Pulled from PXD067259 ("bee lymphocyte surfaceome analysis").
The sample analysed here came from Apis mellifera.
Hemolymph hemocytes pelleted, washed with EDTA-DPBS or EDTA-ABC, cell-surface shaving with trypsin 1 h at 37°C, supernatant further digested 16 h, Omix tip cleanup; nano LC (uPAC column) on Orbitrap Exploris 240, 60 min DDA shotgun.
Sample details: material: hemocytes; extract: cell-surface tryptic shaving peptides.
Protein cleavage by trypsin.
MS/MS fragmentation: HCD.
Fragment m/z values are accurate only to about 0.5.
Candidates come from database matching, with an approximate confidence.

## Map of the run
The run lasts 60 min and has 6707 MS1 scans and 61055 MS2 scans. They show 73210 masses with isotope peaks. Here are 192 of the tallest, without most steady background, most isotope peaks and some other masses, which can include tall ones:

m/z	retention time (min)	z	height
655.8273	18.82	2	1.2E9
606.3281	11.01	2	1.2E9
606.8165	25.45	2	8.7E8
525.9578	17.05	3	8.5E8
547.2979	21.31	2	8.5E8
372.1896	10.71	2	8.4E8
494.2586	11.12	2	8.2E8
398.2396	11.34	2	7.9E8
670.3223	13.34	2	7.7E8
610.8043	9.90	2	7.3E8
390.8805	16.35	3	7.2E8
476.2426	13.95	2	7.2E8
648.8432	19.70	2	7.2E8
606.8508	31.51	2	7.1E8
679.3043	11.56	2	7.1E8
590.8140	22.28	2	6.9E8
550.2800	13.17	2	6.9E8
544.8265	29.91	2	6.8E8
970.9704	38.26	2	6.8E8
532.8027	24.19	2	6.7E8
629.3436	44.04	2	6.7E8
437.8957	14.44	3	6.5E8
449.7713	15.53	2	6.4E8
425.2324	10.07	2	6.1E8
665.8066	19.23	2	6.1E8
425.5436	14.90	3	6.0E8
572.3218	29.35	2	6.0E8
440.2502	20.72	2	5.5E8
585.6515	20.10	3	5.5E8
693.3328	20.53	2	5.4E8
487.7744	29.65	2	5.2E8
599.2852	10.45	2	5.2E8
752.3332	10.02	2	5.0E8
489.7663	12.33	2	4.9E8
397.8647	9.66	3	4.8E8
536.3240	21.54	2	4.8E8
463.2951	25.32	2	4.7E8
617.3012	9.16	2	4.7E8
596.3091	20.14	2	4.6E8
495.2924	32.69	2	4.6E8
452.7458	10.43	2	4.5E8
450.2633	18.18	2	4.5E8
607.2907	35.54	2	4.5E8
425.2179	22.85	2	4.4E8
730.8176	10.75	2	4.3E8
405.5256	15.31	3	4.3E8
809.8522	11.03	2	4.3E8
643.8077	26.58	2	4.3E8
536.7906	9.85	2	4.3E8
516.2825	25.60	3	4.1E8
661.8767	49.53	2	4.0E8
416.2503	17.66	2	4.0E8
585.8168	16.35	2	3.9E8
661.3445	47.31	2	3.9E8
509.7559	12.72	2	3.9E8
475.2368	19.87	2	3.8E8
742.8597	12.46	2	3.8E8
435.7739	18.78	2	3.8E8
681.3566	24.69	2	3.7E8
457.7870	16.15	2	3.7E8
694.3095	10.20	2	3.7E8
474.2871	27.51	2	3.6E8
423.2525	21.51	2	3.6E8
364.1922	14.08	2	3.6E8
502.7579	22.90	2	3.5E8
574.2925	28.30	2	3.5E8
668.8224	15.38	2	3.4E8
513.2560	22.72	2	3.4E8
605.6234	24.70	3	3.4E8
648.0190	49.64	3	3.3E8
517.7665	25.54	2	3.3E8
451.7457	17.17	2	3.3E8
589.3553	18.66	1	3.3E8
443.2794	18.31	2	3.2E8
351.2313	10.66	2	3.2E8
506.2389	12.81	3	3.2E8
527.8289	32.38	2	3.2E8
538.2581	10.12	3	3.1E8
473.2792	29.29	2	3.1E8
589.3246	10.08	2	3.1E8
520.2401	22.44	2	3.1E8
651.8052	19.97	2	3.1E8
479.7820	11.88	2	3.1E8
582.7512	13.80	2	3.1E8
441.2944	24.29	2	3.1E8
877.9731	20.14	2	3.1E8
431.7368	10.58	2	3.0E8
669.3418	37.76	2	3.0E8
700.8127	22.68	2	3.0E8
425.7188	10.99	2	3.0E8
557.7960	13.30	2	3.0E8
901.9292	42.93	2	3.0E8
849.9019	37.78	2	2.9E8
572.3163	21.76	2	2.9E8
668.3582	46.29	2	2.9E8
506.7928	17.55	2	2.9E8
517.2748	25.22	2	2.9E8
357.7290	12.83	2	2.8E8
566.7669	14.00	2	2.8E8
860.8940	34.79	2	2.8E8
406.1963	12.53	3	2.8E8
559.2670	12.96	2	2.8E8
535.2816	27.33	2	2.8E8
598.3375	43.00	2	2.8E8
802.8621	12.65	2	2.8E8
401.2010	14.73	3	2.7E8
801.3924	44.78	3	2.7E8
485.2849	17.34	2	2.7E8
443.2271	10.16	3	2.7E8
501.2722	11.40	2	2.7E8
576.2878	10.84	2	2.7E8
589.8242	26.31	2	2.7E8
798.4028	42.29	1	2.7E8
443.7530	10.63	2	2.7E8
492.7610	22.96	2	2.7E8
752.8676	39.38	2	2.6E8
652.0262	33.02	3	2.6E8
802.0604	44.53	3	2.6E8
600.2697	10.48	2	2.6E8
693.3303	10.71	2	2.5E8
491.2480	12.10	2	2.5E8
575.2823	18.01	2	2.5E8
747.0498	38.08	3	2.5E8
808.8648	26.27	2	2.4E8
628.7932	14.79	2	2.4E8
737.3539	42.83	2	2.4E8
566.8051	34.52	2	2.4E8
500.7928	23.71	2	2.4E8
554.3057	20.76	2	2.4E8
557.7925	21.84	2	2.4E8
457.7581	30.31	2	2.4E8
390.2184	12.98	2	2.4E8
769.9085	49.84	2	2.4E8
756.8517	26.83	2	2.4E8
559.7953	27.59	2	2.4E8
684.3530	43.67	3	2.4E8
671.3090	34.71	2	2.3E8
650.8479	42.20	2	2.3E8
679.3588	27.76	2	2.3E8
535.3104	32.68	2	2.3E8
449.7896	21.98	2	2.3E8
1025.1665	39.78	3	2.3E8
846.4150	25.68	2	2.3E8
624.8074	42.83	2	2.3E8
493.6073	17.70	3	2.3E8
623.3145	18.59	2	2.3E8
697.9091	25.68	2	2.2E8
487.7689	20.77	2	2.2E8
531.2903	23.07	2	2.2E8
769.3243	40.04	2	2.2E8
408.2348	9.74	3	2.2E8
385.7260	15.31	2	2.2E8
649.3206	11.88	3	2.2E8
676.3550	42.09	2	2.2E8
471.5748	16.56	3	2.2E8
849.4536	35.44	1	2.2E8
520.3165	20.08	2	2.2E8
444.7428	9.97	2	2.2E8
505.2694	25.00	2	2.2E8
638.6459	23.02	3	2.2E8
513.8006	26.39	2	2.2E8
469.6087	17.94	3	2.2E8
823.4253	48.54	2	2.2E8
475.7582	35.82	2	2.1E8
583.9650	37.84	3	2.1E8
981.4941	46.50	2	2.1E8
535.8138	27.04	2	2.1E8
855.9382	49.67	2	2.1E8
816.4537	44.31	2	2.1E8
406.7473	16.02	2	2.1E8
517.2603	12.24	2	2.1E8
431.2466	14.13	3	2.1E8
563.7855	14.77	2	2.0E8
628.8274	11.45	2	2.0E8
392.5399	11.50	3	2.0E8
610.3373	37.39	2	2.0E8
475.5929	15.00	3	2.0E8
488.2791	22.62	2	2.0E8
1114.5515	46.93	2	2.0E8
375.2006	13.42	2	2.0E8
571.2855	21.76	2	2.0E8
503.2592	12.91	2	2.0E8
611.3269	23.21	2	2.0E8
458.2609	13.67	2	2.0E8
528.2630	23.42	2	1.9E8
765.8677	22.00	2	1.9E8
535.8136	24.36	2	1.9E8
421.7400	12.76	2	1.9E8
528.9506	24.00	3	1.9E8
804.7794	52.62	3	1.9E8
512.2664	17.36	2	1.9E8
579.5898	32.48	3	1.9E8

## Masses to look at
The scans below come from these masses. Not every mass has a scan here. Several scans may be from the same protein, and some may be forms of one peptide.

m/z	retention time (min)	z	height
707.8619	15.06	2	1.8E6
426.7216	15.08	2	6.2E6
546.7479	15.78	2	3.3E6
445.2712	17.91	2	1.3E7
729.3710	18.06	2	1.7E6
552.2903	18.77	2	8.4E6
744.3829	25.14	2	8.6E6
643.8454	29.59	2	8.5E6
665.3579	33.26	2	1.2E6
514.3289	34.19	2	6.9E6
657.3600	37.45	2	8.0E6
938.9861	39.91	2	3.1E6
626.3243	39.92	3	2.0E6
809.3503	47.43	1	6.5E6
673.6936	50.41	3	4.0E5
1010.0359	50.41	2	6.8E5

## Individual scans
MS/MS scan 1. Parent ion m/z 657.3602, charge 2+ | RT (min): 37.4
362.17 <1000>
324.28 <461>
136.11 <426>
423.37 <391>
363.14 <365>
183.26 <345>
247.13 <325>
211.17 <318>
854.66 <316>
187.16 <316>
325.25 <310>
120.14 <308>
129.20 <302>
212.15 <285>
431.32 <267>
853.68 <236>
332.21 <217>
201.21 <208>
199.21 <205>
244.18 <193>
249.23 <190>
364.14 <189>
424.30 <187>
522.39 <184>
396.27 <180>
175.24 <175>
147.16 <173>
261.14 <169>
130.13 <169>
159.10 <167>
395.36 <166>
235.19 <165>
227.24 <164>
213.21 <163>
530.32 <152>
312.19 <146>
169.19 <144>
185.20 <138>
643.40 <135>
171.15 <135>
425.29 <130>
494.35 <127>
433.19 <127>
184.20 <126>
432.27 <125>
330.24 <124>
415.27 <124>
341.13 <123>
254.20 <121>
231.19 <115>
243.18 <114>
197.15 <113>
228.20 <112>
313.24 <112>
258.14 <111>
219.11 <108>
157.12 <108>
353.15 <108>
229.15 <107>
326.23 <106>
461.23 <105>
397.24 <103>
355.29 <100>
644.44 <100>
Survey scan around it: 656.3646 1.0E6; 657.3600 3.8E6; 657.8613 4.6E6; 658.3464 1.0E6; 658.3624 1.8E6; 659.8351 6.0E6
Suggested sequence: MDDVPILVVANK
Assignment confidence: 0.99
Next best: none found
From: ADP-ribosylation factor-like protein 1 (726027, A0A7M7FZL8)
Labelled peaks:
y1+: 147.16
y2+: 261.14
y3+: 332.21
y4+: 431.32
y8+: 853.68
b2+: 247.13
b3+: 362.17
b4+: 461.23
y1-H2O+: 129.20
y2-H2O+: 243.18
y2-NH3+: 244.18
a2+: 219.11
a4+: 433.19
y5+ or a5+: 530.32
y6+ or a6+: 643.40

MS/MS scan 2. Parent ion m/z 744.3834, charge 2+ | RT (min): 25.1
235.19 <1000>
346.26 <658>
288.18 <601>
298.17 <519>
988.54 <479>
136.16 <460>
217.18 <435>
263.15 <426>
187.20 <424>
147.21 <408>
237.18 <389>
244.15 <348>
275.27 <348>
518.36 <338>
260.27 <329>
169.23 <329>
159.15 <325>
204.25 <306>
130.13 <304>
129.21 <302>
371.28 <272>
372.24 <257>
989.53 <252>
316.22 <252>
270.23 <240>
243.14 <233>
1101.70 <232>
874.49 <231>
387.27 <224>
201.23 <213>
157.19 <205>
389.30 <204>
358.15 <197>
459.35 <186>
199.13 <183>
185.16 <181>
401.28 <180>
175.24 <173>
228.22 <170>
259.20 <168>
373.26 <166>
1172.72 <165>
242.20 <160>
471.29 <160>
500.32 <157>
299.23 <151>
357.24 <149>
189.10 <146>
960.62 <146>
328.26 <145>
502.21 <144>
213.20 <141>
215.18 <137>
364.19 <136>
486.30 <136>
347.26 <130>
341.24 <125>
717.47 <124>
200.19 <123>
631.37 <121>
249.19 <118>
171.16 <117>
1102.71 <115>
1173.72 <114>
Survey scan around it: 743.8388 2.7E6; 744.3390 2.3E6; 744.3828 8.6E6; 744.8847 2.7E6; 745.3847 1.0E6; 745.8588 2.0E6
Suggested sequence: VSEALNENIEEIK
Assignment confidence: 0.99
Next best: none found
From: Uncharacterized protein PFB0145c isoform X1 (725217, A0A7M7LRV6)
Labelled peaks:
y1+: 147.21
y2+: 260.27
y3+: 389.30
y4+: 518.36
y5+: 631.37
y7+: 874.49
y8+: 988.54
y9+: 1101.70
y10+: 1172.72
b2+: 187.20
b3+: 316.22
b4+: 387.27
b5+: 500.32
y1-H2O+: 129.21
y1-NH3+: 130.13
y2-H2O+: 242.20
y3-H2O+: 371.28
b2-H2O+: 169.23
b3-H2O+: 298.17
a2+: 159.15
a3+: 288.18
y8+ isotope: 989.53
y9+ isotope: 1102.71
y10+ isotope: 1173.72

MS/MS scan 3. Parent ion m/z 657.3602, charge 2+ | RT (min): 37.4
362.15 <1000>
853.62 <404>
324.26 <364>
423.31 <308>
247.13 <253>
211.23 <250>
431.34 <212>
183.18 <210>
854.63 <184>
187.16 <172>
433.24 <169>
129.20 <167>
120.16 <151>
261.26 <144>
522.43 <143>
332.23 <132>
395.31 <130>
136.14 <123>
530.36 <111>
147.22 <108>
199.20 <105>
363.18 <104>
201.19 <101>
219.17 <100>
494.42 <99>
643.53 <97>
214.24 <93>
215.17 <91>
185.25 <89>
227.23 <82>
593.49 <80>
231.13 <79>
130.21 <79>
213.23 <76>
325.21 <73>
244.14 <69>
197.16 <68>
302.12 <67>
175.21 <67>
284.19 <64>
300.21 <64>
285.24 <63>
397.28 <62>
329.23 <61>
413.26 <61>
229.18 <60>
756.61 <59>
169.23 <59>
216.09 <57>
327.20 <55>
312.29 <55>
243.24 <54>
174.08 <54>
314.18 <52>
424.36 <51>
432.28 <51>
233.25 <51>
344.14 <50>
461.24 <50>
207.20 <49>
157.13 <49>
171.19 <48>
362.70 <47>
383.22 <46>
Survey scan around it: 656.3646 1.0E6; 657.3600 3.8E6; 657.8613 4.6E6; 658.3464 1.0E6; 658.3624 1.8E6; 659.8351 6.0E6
The same precursor as scan 1 and at about the same time. Shared peaks include that scan's b2+, b3+, b4+, y1+, y2+, y3+, y4+ and y8+.
Suggested sequence: MDDVPILVVANK
Assignment confidence: 0.99
Next best: none found
From: ADP-ribosylation factor-like protein 1 (726027, A0A7M7FZL8)
Labelled peaks:
y1+: 147.22
y2+: 261.26
y3+: 332.23
y4+: 431.34
y5+: 530.36
y6+: 643.53
y7+: 756.61
y8+: 853.62
b2+: 247.13
b3+: 362.15
b4+: 461.24
y1-H2O+: 129.20
y2-H2O+: 243.24
y2-NH3+: 244.14
y3-H2O+: 314.18
y4-H2O+: 413.26
b2-H2O+: 229.18
b3-H2O+: 344.14
a2+: 219.17
a4+: 433.24
y4+ isotope: 432.28
y8+ isotope: 854.63

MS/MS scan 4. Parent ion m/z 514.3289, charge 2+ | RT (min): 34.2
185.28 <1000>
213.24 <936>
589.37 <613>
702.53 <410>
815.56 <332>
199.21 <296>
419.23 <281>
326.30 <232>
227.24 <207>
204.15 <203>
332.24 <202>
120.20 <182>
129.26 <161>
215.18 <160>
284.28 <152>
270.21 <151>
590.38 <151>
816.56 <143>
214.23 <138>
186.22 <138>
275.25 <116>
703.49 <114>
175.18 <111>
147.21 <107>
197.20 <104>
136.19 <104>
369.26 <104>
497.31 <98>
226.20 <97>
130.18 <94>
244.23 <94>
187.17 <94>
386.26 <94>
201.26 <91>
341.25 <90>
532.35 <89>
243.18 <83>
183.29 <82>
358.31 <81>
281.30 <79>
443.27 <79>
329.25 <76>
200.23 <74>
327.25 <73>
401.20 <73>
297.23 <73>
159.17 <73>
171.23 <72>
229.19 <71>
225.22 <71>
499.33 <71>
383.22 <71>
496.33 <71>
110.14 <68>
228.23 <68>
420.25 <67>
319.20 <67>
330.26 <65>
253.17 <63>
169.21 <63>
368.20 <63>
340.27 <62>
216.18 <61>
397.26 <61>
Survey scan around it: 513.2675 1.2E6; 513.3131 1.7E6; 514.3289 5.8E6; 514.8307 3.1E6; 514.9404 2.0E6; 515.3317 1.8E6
Suggested sequence: VLLLGLSGAGK
Assignment confidence: 0.99
Next best: none found
From: ADP-ribosylation factor-like protein 1 (726027, A0A7M7FZL8)
Labelled peaks:
y1+: 147.21
y2+: 204.15
y3+: 275.25
y4+: 332.24
y5+: 419.23
y6+: 532.35
y7+: 589.37
y8+: 702.53
y9+: 815.56
b2+: 213.24
b3+: 326.30
b5+: 496.33
y5-H2O+: 401.20
a2+: 185.28
y5+ isotope: 420.25
y7+ isotope: 590.38
y8+ isotope: 703.49
y9+ isotope: 816.56

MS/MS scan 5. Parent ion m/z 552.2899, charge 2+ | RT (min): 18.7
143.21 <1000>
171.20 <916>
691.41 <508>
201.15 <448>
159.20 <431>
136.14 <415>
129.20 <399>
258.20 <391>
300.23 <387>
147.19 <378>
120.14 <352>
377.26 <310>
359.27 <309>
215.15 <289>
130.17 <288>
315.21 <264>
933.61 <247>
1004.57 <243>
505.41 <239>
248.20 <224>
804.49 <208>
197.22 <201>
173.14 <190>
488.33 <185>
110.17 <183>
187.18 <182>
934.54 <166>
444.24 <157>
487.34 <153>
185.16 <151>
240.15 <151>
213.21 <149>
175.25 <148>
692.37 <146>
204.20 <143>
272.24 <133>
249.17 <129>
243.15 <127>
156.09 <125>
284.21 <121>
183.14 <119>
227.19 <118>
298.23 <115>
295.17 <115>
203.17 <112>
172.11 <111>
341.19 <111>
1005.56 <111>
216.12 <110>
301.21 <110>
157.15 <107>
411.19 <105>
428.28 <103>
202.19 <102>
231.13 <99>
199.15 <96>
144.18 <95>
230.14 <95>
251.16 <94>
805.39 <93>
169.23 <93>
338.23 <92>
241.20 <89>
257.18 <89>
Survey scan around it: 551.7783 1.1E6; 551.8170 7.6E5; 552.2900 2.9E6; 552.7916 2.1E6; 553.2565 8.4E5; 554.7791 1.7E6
Suggested sequence: VAEIWQETK
Assignment confidence: 0.99
Next best: none found
From: Uncharacterized protein PFB0145c isoform X1 (725217, A0A7M7LRV6)
Labelled peaks:
y1+: 147.19
y2+: 248.20
y3+: 377.26
y4+: 505.41
y5+: 691.41
y6+: 804.49
y7+: 933.61
y8+: 1004.57
b2+: 171.20
b3+: 300.23
y1-H2O+: 129.20
y3-H2O+: 359.27
y4-H2O+: 487.34
y4-NH3+: 488.33
a2+: 143.21
a3+: 272.24
immonium W: 159.20
y5+ isotope: 692.37
y6+ isotope: 805.39
y7+ isotope: 934.54
y8+ isotope: 1005.56

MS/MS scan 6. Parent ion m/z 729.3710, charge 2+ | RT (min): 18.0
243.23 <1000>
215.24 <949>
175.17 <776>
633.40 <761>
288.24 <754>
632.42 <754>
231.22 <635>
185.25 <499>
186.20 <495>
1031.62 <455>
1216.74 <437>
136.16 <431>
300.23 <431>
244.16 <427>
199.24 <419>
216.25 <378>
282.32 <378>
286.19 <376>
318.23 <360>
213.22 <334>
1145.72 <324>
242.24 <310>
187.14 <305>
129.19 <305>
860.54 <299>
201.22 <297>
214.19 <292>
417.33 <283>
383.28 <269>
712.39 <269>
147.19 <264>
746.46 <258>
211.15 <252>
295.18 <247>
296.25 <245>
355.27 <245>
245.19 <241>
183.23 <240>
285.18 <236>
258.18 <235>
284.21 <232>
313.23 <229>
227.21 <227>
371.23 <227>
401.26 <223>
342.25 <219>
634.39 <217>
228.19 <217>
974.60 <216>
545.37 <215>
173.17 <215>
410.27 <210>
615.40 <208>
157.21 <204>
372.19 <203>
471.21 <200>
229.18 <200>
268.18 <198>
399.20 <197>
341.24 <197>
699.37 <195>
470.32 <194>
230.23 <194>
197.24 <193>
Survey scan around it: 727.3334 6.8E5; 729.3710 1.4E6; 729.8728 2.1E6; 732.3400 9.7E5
Suggested sequence: LEANGNNISQEIR
Assignment confidence: 0.99
Next best: none found
From: Uncharacterized protein PFB0145c isoform X1 (725217, A0A7M7LRV6)
Labelled peaks:
y1+: 175.17
y2+: 288.24
y3+: 417.33
y4+: 545.37
y5+: 632.42
b2+: 243.23
y1-H2O+: 157.21
y3-H2O+: 399.20
y5-NH3+: 615.40
b4-H2O+: 410.27
a2+: 215.24
a3+: 286.19

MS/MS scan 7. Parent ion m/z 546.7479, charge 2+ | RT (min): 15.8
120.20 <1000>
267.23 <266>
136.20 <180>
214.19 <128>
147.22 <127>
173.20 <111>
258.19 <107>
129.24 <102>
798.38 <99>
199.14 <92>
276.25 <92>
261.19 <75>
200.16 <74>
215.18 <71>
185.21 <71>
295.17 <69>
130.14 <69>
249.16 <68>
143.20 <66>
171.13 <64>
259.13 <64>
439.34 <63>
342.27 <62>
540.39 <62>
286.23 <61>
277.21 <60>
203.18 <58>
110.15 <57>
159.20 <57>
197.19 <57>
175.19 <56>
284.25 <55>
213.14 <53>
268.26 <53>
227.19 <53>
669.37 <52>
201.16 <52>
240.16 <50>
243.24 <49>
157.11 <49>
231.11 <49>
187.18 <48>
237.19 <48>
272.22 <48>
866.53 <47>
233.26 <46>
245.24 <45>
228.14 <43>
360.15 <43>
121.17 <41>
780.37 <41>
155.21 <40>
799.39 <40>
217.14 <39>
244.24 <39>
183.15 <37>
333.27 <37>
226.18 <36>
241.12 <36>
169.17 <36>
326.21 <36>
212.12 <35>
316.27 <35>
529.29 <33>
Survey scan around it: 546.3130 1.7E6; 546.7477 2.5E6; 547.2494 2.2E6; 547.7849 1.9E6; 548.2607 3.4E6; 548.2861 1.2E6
Suggested sequence: FFEETYEK
Assignment confidence: 0.99
Next best: none found
From: Uncharacterized protein PFB0145c isoform X1 (725217, A0A7M7LRV6)
Labelled peaks:
y1+: 147.22
y2+: 276.25
y3+: 439.34
y4+: 540.39
y5+: 669.37
y6+: 798.38
b2+: 295.17
y1-H2O+: 129.24
y2-H2O+: 258.19
a2+: 267.23
immonium Y: 136.20

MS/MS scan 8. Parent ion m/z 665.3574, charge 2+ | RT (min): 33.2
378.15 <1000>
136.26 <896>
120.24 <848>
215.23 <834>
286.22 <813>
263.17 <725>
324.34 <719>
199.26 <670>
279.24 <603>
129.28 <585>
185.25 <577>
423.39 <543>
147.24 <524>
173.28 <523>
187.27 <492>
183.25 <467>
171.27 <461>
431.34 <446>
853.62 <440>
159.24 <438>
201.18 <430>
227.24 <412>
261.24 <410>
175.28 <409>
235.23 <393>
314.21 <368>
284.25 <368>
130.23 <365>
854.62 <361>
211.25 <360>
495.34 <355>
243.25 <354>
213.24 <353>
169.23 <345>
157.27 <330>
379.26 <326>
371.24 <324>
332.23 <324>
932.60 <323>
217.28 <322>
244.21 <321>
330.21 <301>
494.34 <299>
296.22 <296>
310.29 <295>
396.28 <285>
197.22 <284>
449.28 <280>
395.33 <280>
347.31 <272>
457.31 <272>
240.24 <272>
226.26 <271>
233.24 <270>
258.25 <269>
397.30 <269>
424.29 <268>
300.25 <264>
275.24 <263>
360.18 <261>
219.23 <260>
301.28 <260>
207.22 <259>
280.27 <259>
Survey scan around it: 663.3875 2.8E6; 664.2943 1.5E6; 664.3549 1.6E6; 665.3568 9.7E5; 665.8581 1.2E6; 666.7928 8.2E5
Against scan 1, the neutral mass is about 15.99 Da heavier. Shared peaks include scan 1's y1+, y2+, y3+, y4+ and y8+. Moved by the same mass: scan 1's b2+ to 263.17, b3+ to 378.15.
Suggested sequence: M(ox)DDVPILVVANK
Assignment confidence: 0.99
Next best: none found
From: ADP-ribosylation factor-like protein 1 (726027, A0A7M7FZL8)
Labelled peaks:
y1+: 147.24
y2+: 261.24
y3+: 332.23
y4+: 431.34
y8+: 853.62
b2+: 263.17
b3+: 378.15
y2-H2O+: 243.25
y3-H2O+: 314.21
b3-H2O+: 360.18
a2+: 235.23
a4+: 449.28
b3+ isotope: 379.26

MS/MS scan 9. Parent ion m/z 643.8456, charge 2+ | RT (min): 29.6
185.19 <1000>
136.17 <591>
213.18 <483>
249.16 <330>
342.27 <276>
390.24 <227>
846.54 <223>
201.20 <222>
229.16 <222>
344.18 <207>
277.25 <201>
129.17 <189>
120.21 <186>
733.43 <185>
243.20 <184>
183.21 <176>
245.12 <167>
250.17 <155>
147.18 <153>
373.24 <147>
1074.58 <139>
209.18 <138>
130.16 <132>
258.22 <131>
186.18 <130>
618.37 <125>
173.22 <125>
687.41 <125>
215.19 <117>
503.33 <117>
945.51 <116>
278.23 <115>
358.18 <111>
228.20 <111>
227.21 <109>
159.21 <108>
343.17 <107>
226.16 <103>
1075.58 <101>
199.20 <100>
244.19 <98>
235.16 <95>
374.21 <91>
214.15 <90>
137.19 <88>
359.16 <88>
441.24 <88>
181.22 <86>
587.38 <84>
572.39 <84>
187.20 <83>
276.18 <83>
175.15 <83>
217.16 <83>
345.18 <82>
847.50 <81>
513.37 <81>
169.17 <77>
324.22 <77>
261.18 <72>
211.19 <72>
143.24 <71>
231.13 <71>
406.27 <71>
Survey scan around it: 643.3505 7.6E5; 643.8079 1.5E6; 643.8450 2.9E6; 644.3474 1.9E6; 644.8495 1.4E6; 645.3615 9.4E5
Suggested sequence: VIEVIDDLNEK
Assignment confidence: 0.99
Next best: none found
From: Uncharacterized protein PFB0145c isoform X1 (725217, A0A7M7LRV6)
Labelled peaks:
y1+: 147.18
y2+: 276.18
y3+: 390.24
y4+: 503.33
y5+: 618.37
y6+: 733.43
y7+: 846.54
y8+: 945.51
y9+: 1074.58
b2+: 213.18
b3+: 342.27
b4+: 441.24
y1-H2O+: 129.17
y2-H2O+: 258.22
y3-NH3+: 373.24
b3-H2O+: 324.22
a2+: 185.19
y7+ isotope: 847.50
y9+ isotope: 1075.58

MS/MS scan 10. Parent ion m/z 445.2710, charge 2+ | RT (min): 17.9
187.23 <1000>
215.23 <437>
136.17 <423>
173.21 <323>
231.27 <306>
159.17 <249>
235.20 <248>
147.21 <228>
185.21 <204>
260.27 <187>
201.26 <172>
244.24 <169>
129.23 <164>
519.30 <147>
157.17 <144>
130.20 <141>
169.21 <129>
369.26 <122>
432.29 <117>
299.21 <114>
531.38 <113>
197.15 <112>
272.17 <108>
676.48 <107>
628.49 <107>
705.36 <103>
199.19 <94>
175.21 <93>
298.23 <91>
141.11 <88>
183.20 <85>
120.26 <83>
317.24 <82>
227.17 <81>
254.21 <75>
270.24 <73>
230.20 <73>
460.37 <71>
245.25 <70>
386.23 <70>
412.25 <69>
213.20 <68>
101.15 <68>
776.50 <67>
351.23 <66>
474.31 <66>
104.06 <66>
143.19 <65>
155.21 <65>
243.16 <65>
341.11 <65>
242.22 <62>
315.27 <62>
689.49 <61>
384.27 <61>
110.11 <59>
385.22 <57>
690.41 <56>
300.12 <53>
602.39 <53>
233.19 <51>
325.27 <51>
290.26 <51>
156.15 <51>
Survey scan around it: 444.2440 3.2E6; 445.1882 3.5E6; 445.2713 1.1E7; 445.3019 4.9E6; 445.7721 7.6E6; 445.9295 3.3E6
Suggested sequence: LSSAASILK
Assignment confidence: 0.98
Next best: none found
From: ADP-ribosylation factor-like protein 1 (726027, A0A7M7FZL8)
Labelled peaks:
y1+: 147.21
y4+: 460.37
y5+: 531.38
y7+: 689.49
y8+: 776.50
b2+: 201.26
y1-H2O+: 129.23
y2-H2O+: 242.22
y2-NH3+: 243.16
b2-H2O+: 183.20
b3-H2O+: 270.24
b4-H2O+: 341.11
b5-H2O+: 412.25
a2+: 173.21
y2+ or a3+: 260.27

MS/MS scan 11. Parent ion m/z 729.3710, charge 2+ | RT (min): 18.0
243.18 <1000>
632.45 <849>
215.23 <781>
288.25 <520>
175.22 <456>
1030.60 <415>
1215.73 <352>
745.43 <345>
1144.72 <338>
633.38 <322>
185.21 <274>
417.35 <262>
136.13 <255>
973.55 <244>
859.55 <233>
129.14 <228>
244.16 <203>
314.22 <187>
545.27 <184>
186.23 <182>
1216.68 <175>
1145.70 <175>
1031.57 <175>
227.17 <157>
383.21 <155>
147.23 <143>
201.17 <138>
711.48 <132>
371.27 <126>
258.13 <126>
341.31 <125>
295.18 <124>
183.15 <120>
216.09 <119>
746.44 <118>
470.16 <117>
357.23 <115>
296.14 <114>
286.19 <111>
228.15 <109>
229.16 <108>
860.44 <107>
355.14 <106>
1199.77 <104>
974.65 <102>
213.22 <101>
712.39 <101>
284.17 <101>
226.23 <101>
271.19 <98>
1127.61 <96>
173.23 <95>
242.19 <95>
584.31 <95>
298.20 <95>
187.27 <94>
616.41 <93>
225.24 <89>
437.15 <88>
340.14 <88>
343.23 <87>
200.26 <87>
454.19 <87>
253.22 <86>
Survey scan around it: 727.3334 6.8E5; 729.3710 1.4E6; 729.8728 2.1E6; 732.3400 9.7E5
The same precursor as scan 6 and at about the same time. Shared peaks include scan 6's b2+, y1+, y2+, y3+, y4+ and y5+.
Suggested sequence: LEANGNNISQEIR
Assignment confidence: 0.99
Next best: none found
From: Uncharacterized protein PFB0145c isoform X1 (725217, A0A7M7LRV6)
Labelled peaks:
y1+: 175.22
y2+: 288.25
y3+: 417.35
y4+: 545.27
y5+: 632.45
y6+: 745.43
y7+: 859.55
y8+: 973.55
y9+: 1030.60
y10+: 1144.72
y11+: 1215.73
b2+: 243.18
b3+: 314.22
y2-NH3+: 271.19
y10-NH3+: 1127.61
b2-H2O+: 225.24
a2+: 215.23
a3+: 286.19
y5+ isotope: 633.38
y6+ isotope: 746.44
y7+ isotope: 860.44
y8+ isotope: 974.65
y9+ isotope: 1031.57
y10+ isotope: 1145.70
y11+ isotope: 1216.68

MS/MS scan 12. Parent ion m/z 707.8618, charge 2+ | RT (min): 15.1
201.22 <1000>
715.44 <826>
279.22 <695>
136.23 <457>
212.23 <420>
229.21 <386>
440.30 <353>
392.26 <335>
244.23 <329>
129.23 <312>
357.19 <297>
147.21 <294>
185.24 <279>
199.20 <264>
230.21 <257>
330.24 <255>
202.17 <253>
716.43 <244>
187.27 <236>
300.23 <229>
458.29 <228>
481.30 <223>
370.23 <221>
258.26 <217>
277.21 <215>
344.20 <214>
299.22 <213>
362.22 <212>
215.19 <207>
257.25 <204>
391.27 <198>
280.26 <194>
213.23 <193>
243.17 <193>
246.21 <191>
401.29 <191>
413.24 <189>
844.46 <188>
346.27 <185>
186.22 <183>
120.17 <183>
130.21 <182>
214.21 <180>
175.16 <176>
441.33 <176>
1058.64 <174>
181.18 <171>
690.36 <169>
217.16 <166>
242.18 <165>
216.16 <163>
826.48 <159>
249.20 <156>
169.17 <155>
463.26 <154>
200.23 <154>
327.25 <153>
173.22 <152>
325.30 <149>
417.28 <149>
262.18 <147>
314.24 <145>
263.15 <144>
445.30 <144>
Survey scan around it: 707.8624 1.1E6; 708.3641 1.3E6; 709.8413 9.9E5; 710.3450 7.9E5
Suggested sequence: DIQTLEPSNAAQK
Assignment confidence: 0.99
Next best: none found
From: U3 small nucleolar RNA-associated protein 15 homolog (412931, A0A7M7R840)
Labelled peaks:
y1+: 147.21
y3+: 346.27
y4+: 417.28
y7+: 715.44
y8+: 844.46
y10+: 1058.64
b2+: 229.21
b3+: 357.19
b4+: 458.29
y1-H2O+: 129.23
y2-H2O+: 257.25
y8-H2O+: 826.48
b4-H2O+: 440.30
a2+: 201.22
y7+ isotope: 716.43

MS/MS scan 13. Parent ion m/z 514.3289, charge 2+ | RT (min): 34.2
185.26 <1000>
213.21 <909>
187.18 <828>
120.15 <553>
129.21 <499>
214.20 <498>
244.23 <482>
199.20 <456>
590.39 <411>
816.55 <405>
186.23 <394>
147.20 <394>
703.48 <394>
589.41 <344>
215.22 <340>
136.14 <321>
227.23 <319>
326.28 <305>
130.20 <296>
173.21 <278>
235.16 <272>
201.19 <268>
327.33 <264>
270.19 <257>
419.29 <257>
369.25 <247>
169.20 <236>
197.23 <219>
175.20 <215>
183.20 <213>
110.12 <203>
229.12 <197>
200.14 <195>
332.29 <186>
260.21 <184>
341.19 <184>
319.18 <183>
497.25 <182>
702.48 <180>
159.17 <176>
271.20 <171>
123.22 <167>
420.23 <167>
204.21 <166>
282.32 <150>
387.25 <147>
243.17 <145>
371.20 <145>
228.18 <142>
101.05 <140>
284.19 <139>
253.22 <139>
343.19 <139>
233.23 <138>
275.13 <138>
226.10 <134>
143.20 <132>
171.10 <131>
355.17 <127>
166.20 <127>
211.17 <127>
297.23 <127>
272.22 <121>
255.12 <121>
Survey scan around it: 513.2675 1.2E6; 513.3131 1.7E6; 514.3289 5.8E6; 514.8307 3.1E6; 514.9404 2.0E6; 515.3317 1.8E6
The same precursor as scan 4 and at about the same time. Shared peaks include scan 4's b3+, y1+, y2+, y3+, y4+, y5+, y7+ and y8+.
Suggested sequence: VLLLGLSGAGK
Assignment confidence: 0.99
Next best: none found
From: ADP-ribosylation factor-like protein 1 (726027, A0A7M7FZL8)
Labelled peaks:
y1+: 147.20
y2+: 204.21
y3+: 275.13
y4+: 332.29
y5+: 419.29
y7+: 589.41
y8+: 702.48
b2+: 213.21
b3+: 326.28
y1-H2O+: 129.21
a2+: 185.26

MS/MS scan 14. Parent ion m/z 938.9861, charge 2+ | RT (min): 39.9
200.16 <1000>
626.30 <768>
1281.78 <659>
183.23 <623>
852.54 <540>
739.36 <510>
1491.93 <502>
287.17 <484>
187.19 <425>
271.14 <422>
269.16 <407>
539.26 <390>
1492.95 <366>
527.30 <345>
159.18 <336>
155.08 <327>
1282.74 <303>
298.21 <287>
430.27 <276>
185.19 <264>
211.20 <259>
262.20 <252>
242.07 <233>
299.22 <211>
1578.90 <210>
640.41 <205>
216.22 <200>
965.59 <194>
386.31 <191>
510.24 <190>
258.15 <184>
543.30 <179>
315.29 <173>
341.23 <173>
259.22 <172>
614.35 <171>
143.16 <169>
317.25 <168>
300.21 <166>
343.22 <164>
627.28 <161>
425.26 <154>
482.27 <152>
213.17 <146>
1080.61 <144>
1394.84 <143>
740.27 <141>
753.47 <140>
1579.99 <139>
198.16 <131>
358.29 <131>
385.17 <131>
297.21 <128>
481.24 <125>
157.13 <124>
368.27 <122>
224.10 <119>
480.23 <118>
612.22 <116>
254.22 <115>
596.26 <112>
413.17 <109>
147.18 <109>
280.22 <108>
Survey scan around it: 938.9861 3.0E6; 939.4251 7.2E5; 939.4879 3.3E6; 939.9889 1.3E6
Suggested sequence: AGAVSPISNDILLSGGYDK
Assignment confidence: 0.99
Next best: none found
From: U3 small nucleolar RNA-associated protein 15 homolog (412931, A0A7M7R840)
Labelled peaks:
y1+: 147.18
y2+: 262.20
y3+: 425.26
y4+: 482.27
y5+: 539.26
y6+: 626.30
y7+: 739.36
y8+: 852.54
y9+: 965.59
y10+: 1080.61
y12+: 1281.78
y13+: 1394.84
y14+: 1491.93
y15+: 1578.90
b3+: 200.16
b4+: 299.22
b5+: 386.31
b7+: 596.26
b5-H2O+: 368.27
a5+: 358.29
y6+ isotope: 627.28
y7+ isotope: 740.27
y12+ isotope: 1282.74
y14+ isotope: 1492.95
y15+ isotope: 1579.99

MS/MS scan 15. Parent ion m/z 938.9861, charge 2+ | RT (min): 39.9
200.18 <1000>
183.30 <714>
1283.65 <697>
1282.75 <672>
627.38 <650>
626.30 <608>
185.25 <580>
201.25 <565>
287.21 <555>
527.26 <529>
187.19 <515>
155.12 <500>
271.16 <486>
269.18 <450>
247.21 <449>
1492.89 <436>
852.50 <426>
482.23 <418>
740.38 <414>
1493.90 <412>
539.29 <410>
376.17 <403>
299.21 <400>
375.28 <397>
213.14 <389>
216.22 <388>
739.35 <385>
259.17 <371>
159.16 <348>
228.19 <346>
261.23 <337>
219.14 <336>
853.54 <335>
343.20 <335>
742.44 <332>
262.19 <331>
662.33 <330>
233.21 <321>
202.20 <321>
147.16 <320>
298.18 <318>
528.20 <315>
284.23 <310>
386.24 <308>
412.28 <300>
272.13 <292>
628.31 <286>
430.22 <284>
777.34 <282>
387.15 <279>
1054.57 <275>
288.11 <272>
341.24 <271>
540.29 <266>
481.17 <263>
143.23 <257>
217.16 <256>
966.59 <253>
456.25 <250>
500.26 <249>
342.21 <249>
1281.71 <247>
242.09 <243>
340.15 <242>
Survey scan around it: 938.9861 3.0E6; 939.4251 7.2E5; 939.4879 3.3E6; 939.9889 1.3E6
Same precursor as scan 14 and at about the same time. Shared peaks include that scan's y1+, y2+, y4+, y5+, y6+, y7+, y8+ and y12+.
Suggested sequence: AGAVSPISNDILLSGGYDK
Assignment confidence: 0.99
Next best: none found
From: U3 small nucleolar RNA-associated protein 15 homolog (412931, A0A7M7R840)
Labelled peaks:
y1+: 147.16
y2+: 262.19
y4+: 482.23
y5+: 539.29
y6+: 626.30
y7+: 739.35
y8+: 852.50
y12+: 1281.71
b3+: 200.18
b4+: 299.21
b5+: 386.24

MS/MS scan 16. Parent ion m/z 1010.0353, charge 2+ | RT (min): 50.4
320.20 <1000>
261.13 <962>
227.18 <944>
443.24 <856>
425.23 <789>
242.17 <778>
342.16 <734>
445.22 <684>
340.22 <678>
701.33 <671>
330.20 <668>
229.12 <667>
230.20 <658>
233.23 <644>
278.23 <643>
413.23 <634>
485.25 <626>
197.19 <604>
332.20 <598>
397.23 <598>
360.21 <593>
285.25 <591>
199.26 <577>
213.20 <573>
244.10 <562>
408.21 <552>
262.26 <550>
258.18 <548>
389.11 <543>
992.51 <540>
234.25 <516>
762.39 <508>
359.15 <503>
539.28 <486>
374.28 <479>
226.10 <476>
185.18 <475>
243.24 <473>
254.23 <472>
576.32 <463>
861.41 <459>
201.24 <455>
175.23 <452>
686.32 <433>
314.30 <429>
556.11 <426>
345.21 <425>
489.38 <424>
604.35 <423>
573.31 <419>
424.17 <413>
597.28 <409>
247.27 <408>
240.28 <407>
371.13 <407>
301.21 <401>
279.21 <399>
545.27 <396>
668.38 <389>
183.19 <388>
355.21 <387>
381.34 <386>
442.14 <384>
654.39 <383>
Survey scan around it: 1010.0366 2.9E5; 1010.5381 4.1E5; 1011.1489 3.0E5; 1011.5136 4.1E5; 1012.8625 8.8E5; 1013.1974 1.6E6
Suggested sequence: LQDTDLLLFVVDASDINK
Assignment confidence: 0.99
Next best: none found
From: ADP-ribosylation factor-like protein 1 (726027, A0A7M7FZL8)
Labelled peaks:
y2+: 261.13
y3+: 374.28
y4+: 489.38
y5+: 576.32
y7+: 762.39
y8+: 861.41
b2+: 242.17
b5+: 573.31
b6+: 686.32

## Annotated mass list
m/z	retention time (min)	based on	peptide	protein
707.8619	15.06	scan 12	DIQTLEPSNAAQK	U3 small nucleolar RNA-associated protein 15 homolog (A0A7M7R840)
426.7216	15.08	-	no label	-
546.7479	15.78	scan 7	FFEETYEK	Uncharacterized protein PFB0145c isoform X1 (A0A7M7LRV6)
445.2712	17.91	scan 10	LSSAASILK	ADP-ribosylation factor-like protein 1 (A0A7M7FZL8)
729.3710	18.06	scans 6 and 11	LEANGNNISQEIR	Uncharacterized protein PFB0145c isoform X1 (A0A7M7LRV6)
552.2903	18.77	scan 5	VAEIWQETK	Uncharacterized protein PFB0145c isoform X1 (A0A7M7LRV6)
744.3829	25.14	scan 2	VSEALNENIEEIK	Uncharacterized protein PFB0145c isoform X1 (A0A7M7LRV6)
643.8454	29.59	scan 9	VIEVIDDLNEK	Uncharacterized protein PFB0145c isoform X1 (A0A7M7LRV6)
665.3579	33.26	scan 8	M(ox)DDVPILVVANK	ADP-ribosylation factor-like protein 1 (A0A7M7FZL8)
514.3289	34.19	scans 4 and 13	VLLLGLSGAGK	ADP-ribosylation factor-like protein 1 (A0A7M7FZL8)
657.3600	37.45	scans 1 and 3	MDDVPILVVANK	ADP-ribosylation factor-like protein 1 (A0A7M7FZL8)
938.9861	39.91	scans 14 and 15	AGAVSPISNDILLSGGYDK	U3 small nucleolar RNA-associated protein 15 homolog (A0A7M7R840)
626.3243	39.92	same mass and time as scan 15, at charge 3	AGAVSPISNDILLSGGYDK	U3 small nucleolar RNA-associated protein 15 homolog (A0A7M7R840)
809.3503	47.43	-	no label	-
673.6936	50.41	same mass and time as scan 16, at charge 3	LQDTDLLLFVVDASDINK	ADP-ribosylation factor-like protein 1 (A0A7M7FZL8)
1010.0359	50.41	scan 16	LQDTDLLLFVVDASDINK	ADP-ribosylation factor-like protein 1 (A0A7M7FZL8)

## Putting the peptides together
- Scans 1, 3, 4, 8, 10, 13 and 16: 4 peptides of ADP-ribosylation factor-like protein 1 (726027, A0A7M7FZL8). These scans cover residues 55-65, 123-149 and 157-168 of its 243 residues.
- Scans 2, 5, 6, 7, 9 and 11: 5 peptides of Uncharacterized protein PFB0145c isoform X1 (725217, A0A7M7LRV6). These scans cover residues 195-207, 213-220, 261-269, 304-316 and 359-369 of its 752 residues.
- Scans 12, 14 and 15: 2 peptides of U3 small nucleolar RNA-associated protein 15 homolog (412931, A0A7M7R840). These scans cover residues 169-187 and 502-514 of its 521 residues.